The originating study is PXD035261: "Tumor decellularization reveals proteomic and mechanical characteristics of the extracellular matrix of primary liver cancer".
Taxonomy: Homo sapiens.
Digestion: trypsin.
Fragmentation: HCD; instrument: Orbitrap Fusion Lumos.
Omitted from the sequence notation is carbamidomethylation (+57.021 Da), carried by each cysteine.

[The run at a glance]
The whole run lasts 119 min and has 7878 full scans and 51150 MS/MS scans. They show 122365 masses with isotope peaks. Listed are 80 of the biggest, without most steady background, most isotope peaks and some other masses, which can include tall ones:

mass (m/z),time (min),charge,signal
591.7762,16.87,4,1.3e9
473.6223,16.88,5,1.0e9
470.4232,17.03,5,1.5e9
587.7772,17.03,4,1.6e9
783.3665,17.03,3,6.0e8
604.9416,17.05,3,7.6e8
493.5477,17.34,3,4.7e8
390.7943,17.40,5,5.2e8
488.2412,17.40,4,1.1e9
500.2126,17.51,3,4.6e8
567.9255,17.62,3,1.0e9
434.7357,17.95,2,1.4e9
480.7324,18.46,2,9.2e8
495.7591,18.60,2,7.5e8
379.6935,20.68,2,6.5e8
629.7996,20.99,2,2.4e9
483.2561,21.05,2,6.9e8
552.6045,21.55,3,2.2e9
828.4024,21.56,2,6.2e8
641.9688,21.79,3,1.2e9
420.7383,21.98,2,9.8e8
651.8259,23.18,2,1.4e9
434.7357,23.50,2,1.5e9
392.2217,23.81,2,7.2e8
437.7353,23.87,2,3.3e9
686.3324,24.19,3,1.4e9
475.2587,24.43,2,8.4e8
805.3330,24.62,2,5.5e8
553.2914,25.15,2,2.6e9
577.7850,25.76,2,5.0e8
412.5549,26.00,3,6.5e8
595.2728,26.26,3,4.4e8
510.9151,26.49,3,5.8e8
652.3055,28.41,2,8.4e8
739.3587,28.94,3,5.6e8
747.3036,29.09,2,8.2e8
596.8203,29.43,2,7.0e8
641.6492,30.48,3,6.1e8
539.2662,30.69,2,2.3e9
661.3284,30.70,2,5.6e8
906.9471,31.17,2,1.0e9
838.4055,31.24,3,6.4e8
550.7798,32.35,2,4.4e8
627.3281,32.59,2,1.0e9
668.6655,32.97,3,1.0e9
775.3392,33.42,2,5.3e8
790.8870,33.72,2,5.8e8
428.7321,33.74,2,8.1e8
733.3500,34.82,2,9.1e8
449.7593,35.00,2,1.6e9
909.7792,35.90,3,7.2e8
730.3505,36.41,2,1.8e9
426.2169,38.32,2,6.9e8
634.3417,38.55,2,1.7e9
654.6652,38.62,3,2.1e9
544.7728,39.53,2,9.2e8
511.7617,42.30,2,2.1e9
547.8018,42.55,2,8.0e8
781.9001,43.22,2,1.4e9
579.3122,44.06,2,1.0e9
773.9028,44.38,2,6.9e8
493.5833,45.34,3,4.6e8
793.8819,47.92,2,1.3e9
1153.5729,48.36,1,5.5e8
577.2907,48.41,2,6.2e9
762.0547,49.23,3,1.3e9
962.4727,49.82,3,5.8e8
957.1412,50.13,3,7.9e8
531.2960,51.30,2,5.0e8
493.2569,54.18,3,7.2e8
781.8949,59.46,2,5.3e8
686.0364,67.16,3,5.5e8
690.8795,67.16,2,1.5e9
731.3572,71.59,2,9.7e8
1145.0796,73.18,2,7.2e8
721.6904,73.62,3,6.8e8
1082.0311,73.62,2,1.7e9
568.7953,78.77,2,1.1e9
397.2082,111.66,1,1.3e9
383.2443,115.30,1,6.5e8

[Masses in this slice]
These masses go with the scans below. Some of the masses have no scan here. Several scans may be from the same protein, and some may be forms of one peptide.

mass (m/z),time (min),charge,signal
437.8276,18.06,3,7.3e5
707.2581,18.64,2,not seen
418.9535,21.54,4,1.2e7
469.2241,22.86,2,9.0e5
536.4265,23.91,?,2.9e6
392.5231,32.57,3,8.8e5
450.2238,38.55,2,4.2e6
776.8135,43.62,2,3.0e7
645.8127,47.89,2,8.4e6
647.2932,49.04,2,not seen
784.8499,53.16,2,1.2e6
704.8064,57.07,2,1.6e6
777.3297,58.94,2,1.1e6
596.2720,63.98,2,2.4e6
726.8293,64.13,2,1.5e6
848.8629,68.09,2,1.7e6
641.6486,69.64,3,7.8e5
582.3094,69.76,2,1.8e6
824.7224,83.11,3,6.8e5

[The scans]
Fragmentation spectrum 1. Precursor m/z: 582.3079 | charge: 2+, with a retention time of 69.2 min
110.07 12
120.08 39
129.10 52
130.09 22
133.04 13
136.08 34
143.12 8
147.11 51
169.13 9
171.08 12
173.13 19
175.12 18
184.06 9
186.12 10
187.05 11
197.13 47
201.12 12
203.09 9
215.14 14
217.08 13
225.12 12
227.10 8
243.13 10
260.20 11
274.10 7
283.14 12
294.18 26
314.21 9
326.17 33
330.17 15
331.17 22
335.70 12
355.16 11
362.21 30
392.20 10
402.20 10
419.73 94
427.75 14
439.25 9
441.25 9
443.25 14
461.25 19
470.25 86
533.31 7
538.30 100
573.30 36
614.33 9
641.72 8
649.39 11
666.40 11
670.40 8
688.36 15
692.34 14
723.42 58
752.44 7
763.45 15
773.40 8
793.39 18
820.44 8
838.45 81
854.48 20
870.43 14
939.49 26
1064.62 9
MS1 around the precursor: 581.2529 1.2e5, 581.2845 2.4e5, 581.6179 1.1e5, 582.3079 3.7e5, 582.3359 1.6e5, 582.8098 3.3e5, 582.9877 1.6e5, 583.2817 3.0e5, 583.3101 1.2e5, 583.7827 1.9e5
Peptide matches:
- EITN[Ammonia-loss]GKPFFK: 0.75
- other: 0.25
From: Fibrillin-1 (FBN1, P35555), if the peptide is right
What each peak is: 120.08: Imm-F; 129.10: y1-H2O; 130.09: y1-NH3; 147.11: y1; 215.14: a2; 225.12: b2-H2O; 243.13: b2; 283.14: N[Ammonia-loss]GK internal; 294.18: y2; 326.17: b3-H2O; 362.21: y6 2+; 392.20: PFF internal; 441.25: y3; 461.25: y8 2+; 538.30: y4; 573.30: p-H2O 2+; 666.40: y5; 723.42: y6; 820.44: y7; 870.43: b8

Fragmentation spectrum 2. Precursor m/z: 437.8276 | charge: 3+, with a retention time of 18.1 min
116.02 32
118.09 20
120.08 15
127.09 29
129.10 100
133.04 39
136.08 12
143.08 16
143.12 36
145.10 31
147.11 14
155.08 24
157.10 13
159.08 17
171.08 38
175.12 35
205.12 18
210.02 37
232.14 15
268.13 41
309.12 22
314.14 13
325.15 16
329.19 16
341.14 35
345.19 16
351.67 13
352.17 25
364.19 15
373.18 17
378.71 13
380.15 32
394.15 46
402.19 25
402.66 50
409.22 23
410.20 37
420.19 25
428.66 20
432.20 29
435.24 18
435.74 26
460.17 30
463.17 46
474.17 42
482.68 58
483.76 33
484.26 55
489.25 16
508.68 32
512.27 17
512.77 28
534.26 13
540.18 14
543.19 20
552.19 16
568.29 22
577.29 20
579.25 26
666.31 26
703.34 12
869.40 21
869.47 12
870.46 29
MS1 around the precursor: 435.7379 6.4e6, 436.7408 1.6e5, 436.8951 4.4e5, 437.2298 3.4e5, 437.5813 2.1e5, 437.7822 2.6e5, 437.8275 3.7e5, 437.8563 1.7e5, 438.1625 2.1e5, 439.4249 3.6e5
Peptide matches:
- HRM[Oxidation]DACCCSV: 0.65
- other: 0.35
From: Fibrillin-1 (FBN1, P35555), if the peptide is right
What each peak is: 118.09: y1; 133.04: Imm-C(cam); 205.12: y2; 314.14: b5 2+; 394.15: b6 2+; 474.17: b7 2+

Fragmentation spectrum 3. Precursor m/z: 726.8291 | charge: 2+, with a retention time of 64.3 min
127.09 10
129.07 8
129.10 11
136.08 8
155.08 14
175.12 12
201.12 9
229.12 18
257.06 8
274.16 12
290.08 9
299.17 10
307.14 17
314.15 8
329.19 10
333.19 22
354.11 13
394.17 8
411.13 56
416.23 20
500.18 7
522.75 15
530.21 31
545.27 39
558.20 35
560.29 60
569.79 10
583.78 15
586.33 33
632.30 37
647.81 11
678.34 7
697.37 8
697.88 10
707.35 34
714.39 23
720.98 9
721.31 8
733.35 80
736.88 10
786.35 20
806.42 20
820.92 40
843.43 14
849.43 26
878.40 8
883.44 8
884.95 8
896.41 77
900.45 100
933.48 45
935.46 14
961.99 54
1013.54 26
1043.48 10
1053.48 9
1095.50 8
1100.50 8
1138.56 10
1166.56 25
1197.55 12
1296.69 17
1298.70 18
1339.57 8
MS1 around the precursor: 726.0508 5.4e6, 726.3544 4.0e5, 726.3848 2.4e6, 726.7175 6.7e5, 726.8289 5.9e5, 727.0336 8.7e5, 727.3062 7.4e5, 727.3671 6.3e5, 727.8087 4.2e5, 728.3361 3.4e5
Peptide matches:
- IDECEVFPGVCK: 0.90
From: Fibrillin-1 (FBN1, P35555)
What each peak is: 129.10: y1-H2O; 201.12: a2; 229.12: b2; 307.14: y2; 500.18: b4-H2O; 560.29: y5; 707.35: y6; 806.42: y7; 935.46: y8; 1095.50: y9; 1339.57: y11

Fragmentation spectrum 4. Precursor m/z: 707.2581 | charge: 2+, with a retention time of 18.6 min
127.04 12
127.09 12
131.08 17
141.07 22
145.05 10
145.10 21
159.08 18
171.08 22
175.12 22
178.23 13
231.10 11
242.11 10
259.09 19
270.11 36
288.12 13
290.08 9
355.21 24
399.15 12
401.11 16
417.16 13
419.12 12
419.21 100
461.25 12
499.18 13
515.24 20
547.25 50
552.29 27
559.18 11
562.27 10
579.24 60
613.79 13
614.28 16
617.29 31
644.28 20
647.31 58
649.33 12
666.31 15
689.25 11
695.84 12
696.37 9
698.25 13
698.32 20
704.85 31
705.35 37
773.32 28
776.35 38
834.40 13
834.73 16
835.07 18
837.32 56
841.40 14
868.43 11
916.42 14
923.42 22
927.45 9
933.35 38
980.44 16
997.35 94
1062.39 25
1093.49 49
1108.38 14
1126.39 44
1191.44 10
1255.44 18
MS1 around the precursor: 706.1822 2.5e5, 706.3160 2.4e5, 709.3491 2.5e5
Peptide matches:
- GTEECEECPM[Oxidation]R: 0.65
- GTEECEECP[Oxidation]MR: 0.30
The peaks do not settle the modification site.
From: Fibrillin-1 (FBN1, P35555)
What each peak is for the first candidate: 131.08: a2; 141.07: b2-H2O; 159.08: b2; 175.12: y1; 270.11: b3-H2O; 288.12: b3; 355.21: y3-CH4SO; 399.15: b4-H2O; 401.11: EEC-H2O internal; 417.16: b4; 419.12: EEC internal; 419.21: y3; 499.18: y7 2+; 515.24: y4-CH4SO; 559.18: b5-H2O; 579.24: y4; 644.28: y5-CH4SO; 698.25: p-H2O 2+; 773.32: y6-CH4SO; 837.32: y6; 933.35: y7-CH4SO; 997.35: y7; 1062.39: y8-CH4SO; 1108.38: y8-H2O; 1126.39: y8; 1191.44: y9-CH4SO; 1255.44: y9

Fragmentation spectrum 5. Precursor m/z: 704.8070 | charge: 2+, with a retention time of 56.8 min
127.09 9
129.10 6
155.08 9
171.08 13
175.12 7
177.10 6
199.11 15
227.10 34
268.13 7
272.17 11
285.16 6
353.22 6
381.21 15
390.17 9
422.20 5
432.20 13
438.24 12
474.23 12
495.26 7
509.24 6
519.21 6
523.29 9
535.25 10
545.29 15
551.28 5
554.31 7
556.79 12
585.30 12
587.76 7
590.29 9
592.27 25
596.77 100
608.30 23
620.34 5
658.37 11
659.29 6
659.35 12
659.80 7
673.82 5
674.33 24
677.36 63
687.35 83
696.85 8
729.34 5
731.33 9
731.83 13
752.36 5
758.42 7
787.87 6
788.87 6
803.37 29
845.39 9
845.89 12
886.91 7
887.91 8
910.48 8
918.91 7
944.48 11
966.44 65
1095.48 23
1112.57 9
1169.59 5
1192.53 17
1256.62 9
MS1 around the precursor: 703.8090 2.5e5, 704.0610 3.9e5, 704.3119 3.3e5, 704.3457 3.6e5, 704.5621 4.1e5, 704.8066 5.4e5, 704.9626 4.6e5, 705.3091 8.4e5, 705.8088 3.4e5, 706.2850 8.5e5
Peptide matches:
- N[Deamidated]TPEYEELCPR: 0.98
From: Fibrillin-1 (FBN1, P35555)
What each peak is: 175.12: y1; 272.17: y2; 390.17: PEY internal; 432.20: y3; 519.21: PEYE internal; 545.29: y4; 587.76: y9-H2O 2+; 596.77: y9 2+; 674.33: y5; 803.37: y6; 966.44: y7; 1095.48: y8; 1192.53: y9

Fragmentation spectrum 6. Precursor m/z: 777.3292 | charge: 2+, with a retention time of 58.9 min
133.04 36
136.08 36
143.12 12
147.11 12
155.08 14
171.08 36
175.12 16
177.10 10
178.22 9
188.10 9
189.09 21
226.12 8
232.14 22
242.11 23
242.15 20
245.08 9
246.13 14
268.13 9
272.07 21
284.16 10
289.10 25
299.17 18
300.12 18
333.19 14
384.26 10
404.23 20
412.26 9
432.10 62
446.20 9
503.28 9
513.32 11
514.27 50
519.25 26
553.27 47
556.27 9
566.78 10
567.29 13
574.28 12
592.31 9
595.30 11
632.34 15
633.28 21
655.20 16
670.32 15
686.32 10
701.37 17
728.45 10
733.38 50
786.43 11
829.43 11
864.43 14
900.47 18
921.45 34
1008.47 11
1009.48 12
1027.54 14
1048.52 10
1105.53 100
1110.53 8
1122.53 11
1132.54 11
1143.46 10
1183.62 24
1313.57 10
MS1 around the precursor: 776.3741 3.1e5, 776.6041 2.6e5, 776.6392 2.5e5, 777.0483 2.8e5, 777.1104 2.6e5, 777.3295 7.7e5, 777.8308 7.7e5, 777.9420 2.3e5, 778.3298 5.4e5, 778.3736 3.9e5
Peptide matches:
- CQCPSGMTLDATGR: 0.99
From: Fibrillin-1 (FBN1, P35555)
What each peak is: 133.04: a1; 175.12: y1; 232.14: y2; 242.11: PSG internal; 272.07: b2-NH3; 289.10: b2; 333.19: y3; 404.23: y4; 432.10: b3-NH3; 519.25: y5; 553.27: y11 2+; 632.34: y6; 633.28: y12 2+; 733.38: y7; 864.43: y8; 921.45: y9; 1008.47: y10; 1009.48: y10 13C; 1105.53: y11

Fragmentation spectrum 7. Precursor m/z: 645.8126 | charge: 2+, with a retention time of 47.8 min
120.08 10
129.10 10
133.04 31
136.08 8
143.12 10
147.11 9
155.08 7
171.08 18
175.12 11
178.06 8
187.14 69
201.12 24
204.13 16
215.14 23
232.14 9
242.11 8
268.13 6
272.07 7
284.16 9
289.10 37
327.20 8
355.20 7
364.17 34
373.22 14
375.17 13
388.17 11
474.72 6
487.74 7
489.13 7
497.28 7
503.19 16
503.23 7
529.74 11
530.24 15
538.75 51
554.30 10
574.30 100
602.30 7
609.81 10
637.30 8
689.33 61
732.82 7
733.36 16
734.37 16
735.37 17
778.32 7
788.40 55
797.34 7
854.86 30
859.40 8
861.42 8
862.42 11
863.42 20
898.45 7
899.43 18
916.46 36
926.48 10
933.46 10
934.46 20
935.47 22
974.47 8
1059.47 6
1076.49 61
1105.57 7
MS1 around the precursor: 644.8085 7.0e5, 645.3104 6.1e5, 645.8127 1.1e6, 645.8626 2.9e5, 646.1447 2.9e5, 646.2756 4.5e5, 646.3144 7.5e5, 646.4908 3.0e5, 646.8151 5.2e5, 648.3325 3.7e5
Peptide matches:
- TLCQVDPICGK: 0.99
From: Fibrillin-1 (FBN1, P35555)
What each peak is: 129.10: y1-H2O; 133.04: Imm-C(cam); 147.11: y1; 187.14: a2; 204.13: y2; 215.14: b2; 289.10: CQ internal; 364.17: y3; 375.17: b3; 388.17: CQV internal; 503.19: CQVD internal; 503.23: b4; 529.74: y9-H2O 2+; 530.24: y9-NH3 2+; 538.75: y9 2+; 574.30: y5; 602.30: b5; 637.30: p-NH3 2+; 689.33: y6; 788.40: y7; 797.34: b7-NH3; 898.45: y8-H2O; 899.43: y8-NH3; 916.46: y8; 1059.47: y9-NH3; 1076.49: y9

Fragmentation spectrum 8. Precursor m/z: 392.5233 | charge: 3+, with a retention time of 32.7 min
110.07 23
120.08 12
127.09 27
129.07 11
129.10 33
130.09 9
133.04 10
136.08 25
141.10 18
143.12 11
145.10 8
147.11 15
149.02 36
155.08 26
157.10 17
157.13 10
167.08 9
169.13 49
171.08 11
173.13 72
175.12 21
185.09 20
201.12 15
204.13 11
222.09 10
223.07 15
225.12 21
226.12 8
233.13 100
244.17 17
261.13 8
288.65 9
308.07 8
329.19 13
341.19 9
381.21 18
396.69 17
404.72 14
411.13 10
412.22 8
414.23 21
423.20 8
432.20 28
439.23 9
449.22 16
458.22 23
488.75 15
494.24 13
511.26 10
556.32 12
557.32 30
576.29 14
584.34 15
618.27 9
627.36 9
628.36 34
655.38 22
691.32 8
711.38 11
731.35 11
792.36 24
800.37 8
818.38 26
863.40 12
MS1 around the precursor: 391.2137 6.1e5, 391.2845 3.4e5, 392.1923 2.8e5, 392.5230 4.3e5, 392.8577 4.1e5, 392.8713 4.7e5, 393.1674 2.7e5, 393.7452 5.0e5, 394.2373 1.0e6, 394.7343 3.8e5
Peptide matches:
- M[Oxidation]IPSLCTH[Oxidation]GK: 0.50
- other: 0.50
From: Fibrillin-1 (FBN1, P35555), if the peptide is right
What each peak is: 110.07: Imm-H; 129.10: y1-H2O; 130.09: y1-NH3; 133.04: Imm-C(cam); 147.11: y1; 204.13: y2; 233.13: a2; 261.13: b2; 381.21: b4-CH4SO; 449.22: y8-H2O 2+; 458.22: y8 2+; 618.27: y5; 731.35: y6; 800.37: y7-H2O; 818.38: y7

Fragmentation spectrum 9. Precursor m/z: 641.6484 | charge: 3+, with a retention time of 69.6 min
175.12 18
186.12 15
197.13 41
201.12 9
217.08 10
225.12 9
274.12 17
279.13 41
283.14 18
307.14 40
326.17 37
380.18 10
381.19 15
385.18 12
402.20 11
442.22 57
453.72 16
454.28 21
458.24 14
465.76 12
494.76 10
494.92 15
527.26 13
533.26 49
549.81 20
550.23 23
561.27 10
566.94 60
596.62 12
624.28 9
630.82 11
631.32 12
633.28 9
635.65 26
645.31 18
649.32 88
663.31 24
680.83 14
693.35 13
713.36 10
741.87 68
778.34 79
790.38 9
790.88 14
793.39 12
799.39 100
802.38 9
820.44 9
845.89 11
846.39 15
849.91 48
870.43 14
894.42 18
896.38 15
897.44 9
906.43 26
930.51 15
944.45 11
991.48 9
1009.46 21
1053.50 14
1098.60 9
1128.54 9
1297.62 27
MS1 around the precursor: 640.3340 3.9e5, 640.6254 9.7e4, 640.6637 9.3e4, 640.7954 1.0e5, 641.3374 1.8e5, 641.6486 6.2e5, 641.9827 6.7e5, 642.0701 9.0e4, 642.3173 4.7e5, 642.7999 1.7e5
Peptide matches:
- EITN[Ammonia-loss]GKPFFKDINECK: 0.75
- other: 0.25
From: Fibrillin-1 (FBN1, P35555), if the peptide is right
What each peak is: 225.12: b2-H2O; 283.14: N[Ammonia-loss]GK internal; 307.14: y2; 326.17: b3-H2O; 453.72: y7 2+; 527.26: y8 2+; 550.23: y4; 630.82: b11 2+; 631.32: b11 2+ 13C; 635.65: p-H2O 3+; 649.32: y10 2+; 663.31: y5; 713.36: y11 2+; 741.87: y12 2+; 778.34: y6; 790.38: y13 2+; 790.88: y13 2+ 13C; 870.43: b8; 897.44: y15 2+; 906.43: y7; 1053.50: y8; 1297.62: y10

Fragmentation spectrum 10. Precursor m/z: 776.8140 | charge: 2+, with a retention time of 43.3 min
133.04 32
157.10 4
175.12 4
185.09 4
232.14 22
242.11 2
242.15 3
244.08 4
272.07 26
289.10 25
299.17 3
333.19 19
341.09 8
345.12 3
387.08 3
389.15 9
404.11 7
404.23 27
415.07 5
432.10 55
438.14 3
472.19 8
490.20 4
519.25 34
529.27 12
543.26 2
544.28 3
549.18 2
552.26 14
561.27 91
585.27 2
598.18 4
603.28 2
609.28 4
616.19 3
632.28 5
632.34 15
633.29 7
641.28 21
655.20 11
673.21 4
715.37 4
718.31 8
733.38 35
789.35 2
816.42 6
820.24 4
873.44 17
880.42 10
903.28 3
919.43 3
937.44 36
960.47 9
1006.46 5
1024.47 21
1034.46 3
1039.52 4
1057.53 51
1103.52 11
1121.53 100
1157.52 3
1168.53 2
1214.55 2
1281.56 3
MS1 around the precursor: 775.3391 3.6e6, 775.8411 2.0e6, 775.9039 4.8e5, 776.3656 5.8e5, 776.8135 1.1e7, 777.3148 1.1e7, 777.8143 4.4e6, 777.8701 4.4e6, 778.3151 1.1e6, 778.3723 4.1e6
Compared with scan 6, this peptide measures about 1.03 Da lighter. The peaks in common include that scan's y1, y2, y3, y4, y5, y6 and y7.
Peptide matches:
- CQ[Ammonia-loss]CPSGM[Oxidation]TLDATGR: 0.90
From: Fibrillin-1 (FBN1, P35555)
What each peak is: 133.04: a1; 157.10: PS-CO internal; 175.12: y1; 185.09: PS internal; 232.14: y2; 242.11: PSG internal; 244.08: a2; 272.07: b2; 333.19: y3; 345.12: CPS internal; 389.15: PSGM[Oxidation] internal; 404.11: a3; 404.23: y4; 415.07: b3-NH3; 432.10: b3; 490.20: PSGM[Oxidation]T internal; 519.25: y5; 529.27: y11-CH4SO 2+; 552.26: y11-H2O 2+; 561.27: y11 2+; 598.18: b5-H2O; 603.28: PSGM[Oxidation]TL internal; 609.28: y12-CH4SO 2+; 616.19: b5; 632.28: y12-H2O 2+; 632.34: y6; 641.28: y12 2+; 655.20: b6-H2O; 673.21: b6; 715.37: y7-H2O; 733.38: y7; 816.42: y8-CH4SO; 820.24: b7; 873.44: y9-CH4SO; 880.42: y8; 903.28: b8-H2O; 919.43: y9-H2O; 937.44: y9; 960.47: y10-CH4SO; 1006.46: y10-H2O; 1024.47: y10; 1057.53: y11-CH4SO; 1103.52: y11-H2O; 1121.53: y11; 1281.56: y12

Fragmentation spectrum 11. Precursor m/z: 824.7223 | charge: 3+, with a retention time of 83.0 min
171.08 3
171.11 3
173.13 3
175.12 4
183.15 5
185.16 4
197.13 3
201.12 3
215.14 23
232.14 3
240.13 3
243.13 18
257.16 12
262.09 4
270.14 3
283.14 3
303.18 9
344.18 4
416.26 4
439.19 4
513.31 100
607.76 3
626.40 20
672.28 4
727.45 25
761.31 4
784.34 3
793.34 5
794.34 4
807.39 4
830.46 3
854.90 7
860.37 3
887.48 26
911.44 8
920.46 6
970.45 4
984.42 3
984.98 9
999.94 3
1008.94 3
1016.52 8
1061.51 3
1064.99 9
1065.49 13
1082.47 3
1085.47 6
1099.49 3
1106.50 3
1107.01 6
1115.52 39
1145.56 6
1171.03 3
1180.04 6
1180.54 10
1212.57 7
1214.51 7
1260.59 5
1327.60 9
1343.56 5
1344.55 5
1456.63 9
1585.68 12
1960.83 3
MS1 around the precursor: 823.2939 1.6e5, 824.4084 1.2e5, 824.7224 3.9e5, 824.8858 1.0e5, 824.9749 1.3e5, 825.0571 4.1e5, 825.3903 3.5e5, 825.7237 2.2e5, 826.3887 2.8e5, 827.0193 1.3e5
Peptide matches:
- LETCFLRYEDEECTLPIAGR: 0.99
From: Fibrillin-1 (FBN1, P35555)
What each peak is: 175.12: y1; 215.14: a2; 232.14: y2; 243.13: b2; 257.16: y5 2+; 262.09: TC internal; 303.18: y3; 344.18: b3; 416.26: y4; 513.31: y5; 626.40: y6; 727.45: y7; 784.34: b12-H2O 2+; 793.34: b12 2+; 854.90: y14 2+; 887.48: y8; 911.44: y15 2+; 920.46: b7; 984.98: y16 2+; 1016.52: y9; 1064.99: y17 2+; 1065.49: y17 2+ 13C; 1106.50: y18-H2O 2+; 1107.01: y18-NH3 2+; 1115.52: y18 2+; 1145.56: y10; 1171.03: y19-H2O 2+; 1180.04: y19 2+; 1180.54: y19 2+ 13C; 1212.57: b9; 1260.59: y11; 1327.60: b10; 1456.63: b11; 1585.68: b12

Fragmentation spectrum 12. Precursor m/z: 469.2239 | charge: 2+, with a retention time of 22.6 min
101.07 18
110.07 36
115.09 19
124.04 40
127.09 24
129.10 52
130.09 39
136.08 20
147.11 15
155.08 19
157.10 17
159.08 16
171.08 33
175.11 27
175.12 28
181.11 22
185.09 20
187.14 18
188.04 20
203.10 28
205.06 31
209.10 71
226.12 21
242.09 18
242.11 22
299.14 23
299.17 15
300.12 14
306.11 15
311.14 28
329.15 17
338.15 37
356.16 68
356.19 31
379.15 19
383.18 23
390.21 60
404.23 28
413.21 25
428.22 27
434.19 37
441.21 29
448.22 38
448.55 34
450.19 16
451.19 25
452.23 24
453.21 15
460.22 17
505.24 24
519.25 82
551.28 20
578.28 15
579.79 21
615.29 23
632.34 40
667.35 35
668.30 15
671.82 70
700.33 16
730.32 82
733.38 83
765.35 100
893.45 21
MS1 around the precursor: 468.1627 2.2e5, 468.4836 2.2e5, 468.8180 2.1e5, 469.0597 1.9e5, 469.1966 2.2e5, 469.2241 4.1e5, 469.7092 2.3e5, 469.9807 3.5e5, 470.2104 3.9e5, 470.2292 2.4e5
Compared with scan 10, this peptide measures about 615.18 Da lighter. Shared peaks include scan 10's y1, y4, y5, y6 and y7. Shifted by that mass: that scan's b7 to 205.06 (b2 here).
Peptide matches:
- GM[Oxidation]TLDATGR: 0.99
From: Fibrillin-1 (FBN1, P35555)
What each peak is: 175.12: y1; 205.06: b2; 242.11: b3-CH4SO; 306.11: b3; 404.23: y4; 460.22: p-H2O 2+; 519.25: y5; 632.34: y6; 733.38: y7

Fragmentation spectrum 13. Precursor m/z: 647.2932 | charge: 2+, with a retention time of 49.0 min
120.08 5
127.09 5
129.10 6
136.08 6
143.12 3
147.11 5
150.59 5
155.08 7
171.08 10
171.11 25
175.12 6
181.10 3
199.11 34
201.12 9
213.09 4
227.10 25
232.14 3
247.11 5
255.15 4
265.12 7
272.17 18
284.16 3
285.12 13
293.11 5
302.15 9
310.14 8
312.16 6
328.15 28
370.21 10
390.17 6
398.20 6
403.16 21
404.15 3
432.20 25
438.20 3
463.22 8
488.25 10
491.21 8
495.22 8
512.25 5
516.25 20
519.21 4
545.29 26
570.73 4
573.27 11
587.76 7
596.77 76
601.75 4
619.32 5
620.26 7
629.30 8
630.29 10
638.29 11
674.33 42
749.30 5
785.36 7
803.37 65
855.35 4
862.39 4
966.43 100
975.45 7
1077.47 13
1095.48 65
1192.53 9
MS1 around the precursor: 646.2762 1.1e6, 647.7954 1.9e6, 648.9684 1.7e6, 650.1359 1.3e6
Against scan 5, the neutral mass is about 115.03 Da lighter. Shared peaks include that scan's y3, y4, y5, y6, y7, y8, y9 and y9 2+.
Peptide matches:
- TPEYEELCPR: 0.99
From: Fibrillin-1 (FBN1, P35555)
What each peak is: 136.08: Imm-Y; 171.11: a2; 175.12: y1; 181.10: b2-H2O; 199.11: b2; 227.10: PE internal; 255.15: y2-NH3; 265.12: EY-CO internal; 272.17: y2; 293.11: EY internal; 310.14: b3-H2O; 328.15: b3; 390.17: PEY internal; 403.16: ELC internal; 432.20: y3; 463.22: a4; 491.21: b4; 519.21: PEYE internal; 545.29: y4; 587.76: y9-H2O 2+; 596.77: y9 2+; 620.26: b5; 638.29: p-H2O 2+; 674.33: y5; 749.30: b6; 785.36: y6-H2O; 803.37: y6; 862.39: b7; 966.43: y7; 1077.47: y8-H2O; 1095.48: y8; 1192.53: y9

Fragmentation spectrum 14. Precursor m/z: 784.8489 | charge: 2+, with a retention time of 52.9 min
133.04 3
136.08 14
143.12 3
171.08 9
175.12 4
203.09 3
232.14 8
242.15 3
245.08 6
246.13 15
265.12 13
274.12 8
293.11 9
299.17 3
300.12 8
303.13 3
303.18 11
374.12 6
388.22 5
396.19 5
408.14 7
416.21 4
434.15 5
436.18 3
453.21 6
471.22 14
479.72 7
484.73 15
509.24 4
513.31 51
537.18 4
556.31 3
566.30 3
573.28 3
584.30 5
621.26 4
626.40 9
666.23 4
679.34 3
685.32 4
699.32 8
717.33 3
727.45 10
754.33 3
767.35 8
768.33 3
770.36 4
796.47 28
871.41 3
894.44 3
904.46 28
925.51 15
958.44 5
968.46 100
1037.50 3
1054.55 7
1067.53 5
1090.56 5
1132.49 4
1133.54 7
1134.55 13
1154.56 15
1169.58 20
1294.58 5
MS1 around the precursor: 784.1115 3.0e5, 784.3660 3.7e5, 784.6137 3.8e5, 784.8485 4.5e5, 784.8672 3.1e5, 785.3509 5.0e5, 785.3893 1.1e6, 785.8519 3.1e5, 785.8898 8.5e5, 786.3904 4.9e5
Peptide matches: no reliable match

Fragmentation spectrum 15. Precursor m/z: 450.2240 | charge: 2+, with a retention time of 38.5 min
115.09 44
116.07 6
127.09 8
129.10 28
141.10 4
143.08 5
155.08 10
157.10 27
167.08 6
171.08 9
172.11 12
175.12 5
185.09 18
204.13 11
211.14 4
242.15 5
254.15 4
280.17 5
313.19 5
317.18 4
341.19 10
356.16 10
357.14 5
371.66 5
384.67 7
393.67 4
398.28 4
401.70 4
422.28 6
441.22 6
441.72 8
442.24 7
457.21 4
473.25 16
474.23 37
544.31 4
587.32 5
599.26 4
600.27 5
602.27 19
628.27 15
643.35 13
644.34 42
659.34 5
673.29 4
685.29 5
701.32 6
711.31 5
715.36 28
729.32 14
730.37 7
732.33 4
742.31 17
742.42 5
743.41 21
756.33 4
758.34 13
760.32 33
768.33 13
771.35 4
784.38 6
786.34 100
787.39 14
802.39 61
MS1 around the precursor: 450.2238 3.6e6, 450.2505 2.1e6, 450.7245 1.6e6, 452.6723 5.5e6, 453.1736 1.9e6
Peptide matches:
- PSLCTHGK: 0.99
From: Fibrillin-1 (FBN1, P35555)
What each peak is: 129.10: y1-H2O; 157.10: a2; 167.08: b2-H2O; 185.09: b2; 204.13: y2; 280.17: b3-H2O; 341.19: y3; 401.70: y7 2+; 441.22: p-H2O 2+; 442.24: y4; 602.27: y5; 715.36: y6; 784.38: y7-H2O; 802.39: y7

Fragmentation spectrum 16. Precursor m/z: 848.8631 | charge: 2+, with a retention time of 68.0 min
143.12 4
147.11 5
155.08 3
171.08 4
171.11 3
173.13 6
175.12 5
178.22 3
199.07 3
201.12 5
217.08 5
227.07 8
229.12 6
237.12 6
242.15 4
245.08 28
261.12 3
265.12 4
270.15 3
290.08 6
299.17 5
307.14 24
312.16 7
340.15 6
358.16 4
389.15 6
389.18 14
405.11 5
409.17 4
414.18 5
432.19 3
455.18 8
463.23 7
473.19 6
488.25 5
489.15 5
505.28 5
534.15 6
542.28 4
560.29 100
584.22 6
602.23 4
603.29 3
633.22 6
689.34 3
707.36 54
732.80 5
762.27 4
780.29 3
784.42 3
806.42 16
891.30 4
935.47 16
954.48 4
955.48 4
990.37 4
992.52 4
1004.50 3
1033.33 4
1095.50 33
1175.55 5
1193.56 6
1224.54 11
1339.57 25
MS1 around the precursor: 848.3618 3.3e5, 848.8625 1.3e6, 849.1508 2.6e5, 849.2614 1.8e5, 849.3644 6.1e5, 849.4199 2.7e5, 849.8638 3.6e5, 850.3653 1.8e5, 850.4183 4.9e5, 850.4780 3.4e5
Relative to scan 3, the neutral mass is about 244.07 Da heavier. The peaks in common include scan 3's y2, y5, y6, y7, y8, y9 and y11. Shifted by that mass: that scan's b2 to 473.19 (b4 here).
Peptide matches:
- EDIDECEVFPGVCK: 0.99
From: Fibrillin-1 (FBN1, P35555)
What each peak is: 147.11: y1; 155.08: PG internal; 201.12: DI-CO internal; 217.08: a2; 227.07: b2-H2O; 229.12: DI internal; 245.08: b2; 290.08: EC internal; 307.14: y2; 340.15: b3-H2O; 358.16: b3; 389.15: CEV internal; 389.18: y3-NH3; 405.11: DEC internal; 414.18: PGVC internal; 455.18: b4-H2O; 463.23: y4; 473.19: b4; 534.15: DECE internal; 560.29: y5; 584.22: b5-H2O; 602.23: b5; 707.36: y6; 762.27: b6; 806.42: y7; 891.30: b7; 935.47: y8; 990.37: b8; 1095.50: y9; 1224.54: y10; 1339.57: y11

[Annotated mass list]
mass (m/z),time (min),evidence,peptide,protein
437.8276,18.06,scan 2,HRM[Oxidation]DACCCSV (uncertain),"FBN1, if the peptide is right"
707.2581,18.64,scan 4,GTEECEECPM[Oxidation]R (site uncertain),FBN1
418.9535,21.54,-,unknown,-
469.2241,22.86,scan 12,GM[Oxidation]TLDATGR,FBN1
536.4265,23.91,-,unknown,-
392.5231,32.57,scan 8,M[Oxidation]IPSLCTH[Oxidation]GK (only a guess),"FBN1, if the peptide is right"
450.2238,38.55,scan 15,PSLCTHGK,FBN1
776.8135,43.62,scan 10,CQ[Ammonia-loss]CPSGM[Oxidation]TLDATGR,FBN1
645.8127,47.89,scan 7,TLCQVDPICGK,FBN1
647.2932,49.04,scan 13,TPEYEELCPR,FBN1
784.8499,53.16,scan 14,unknown,-
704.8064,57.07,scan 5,N[Deamidated]TPEYEELCPR,FBN1
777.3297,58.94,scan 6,CQCPSGMTLDATGR,FBN1
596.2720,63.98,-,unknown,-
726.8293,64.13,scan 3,IDECEVFPGVCK,FBN1
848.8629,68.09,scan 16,EDIDECEVFPGVCK,FBN1
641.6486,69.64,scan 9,EITN[Ammonia-loss]GKPFFKDINECK (uncertain),"FBN1, if the peptide is right"
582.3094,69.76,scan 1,EITN[Ammonia-loss]GKPFFK (uncertain),"FBN1, if the peptide is right"
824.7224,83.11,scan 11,LETCFLRYEDEECTLPIAGR,FBN1

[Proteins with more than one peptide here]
- Scans 3, 4, 5, 6, 7, 10, 11, 12, 13, 15 and 16: 10 peptides of Fibrillin-1 (FBN1, P35555). These scans cover residues 888-898, 909-922, 935-948, 955-974, 989-1010 and 1036-1043 of its 2871 residues. Scans 1, 2, 8 and 9 may belong here too.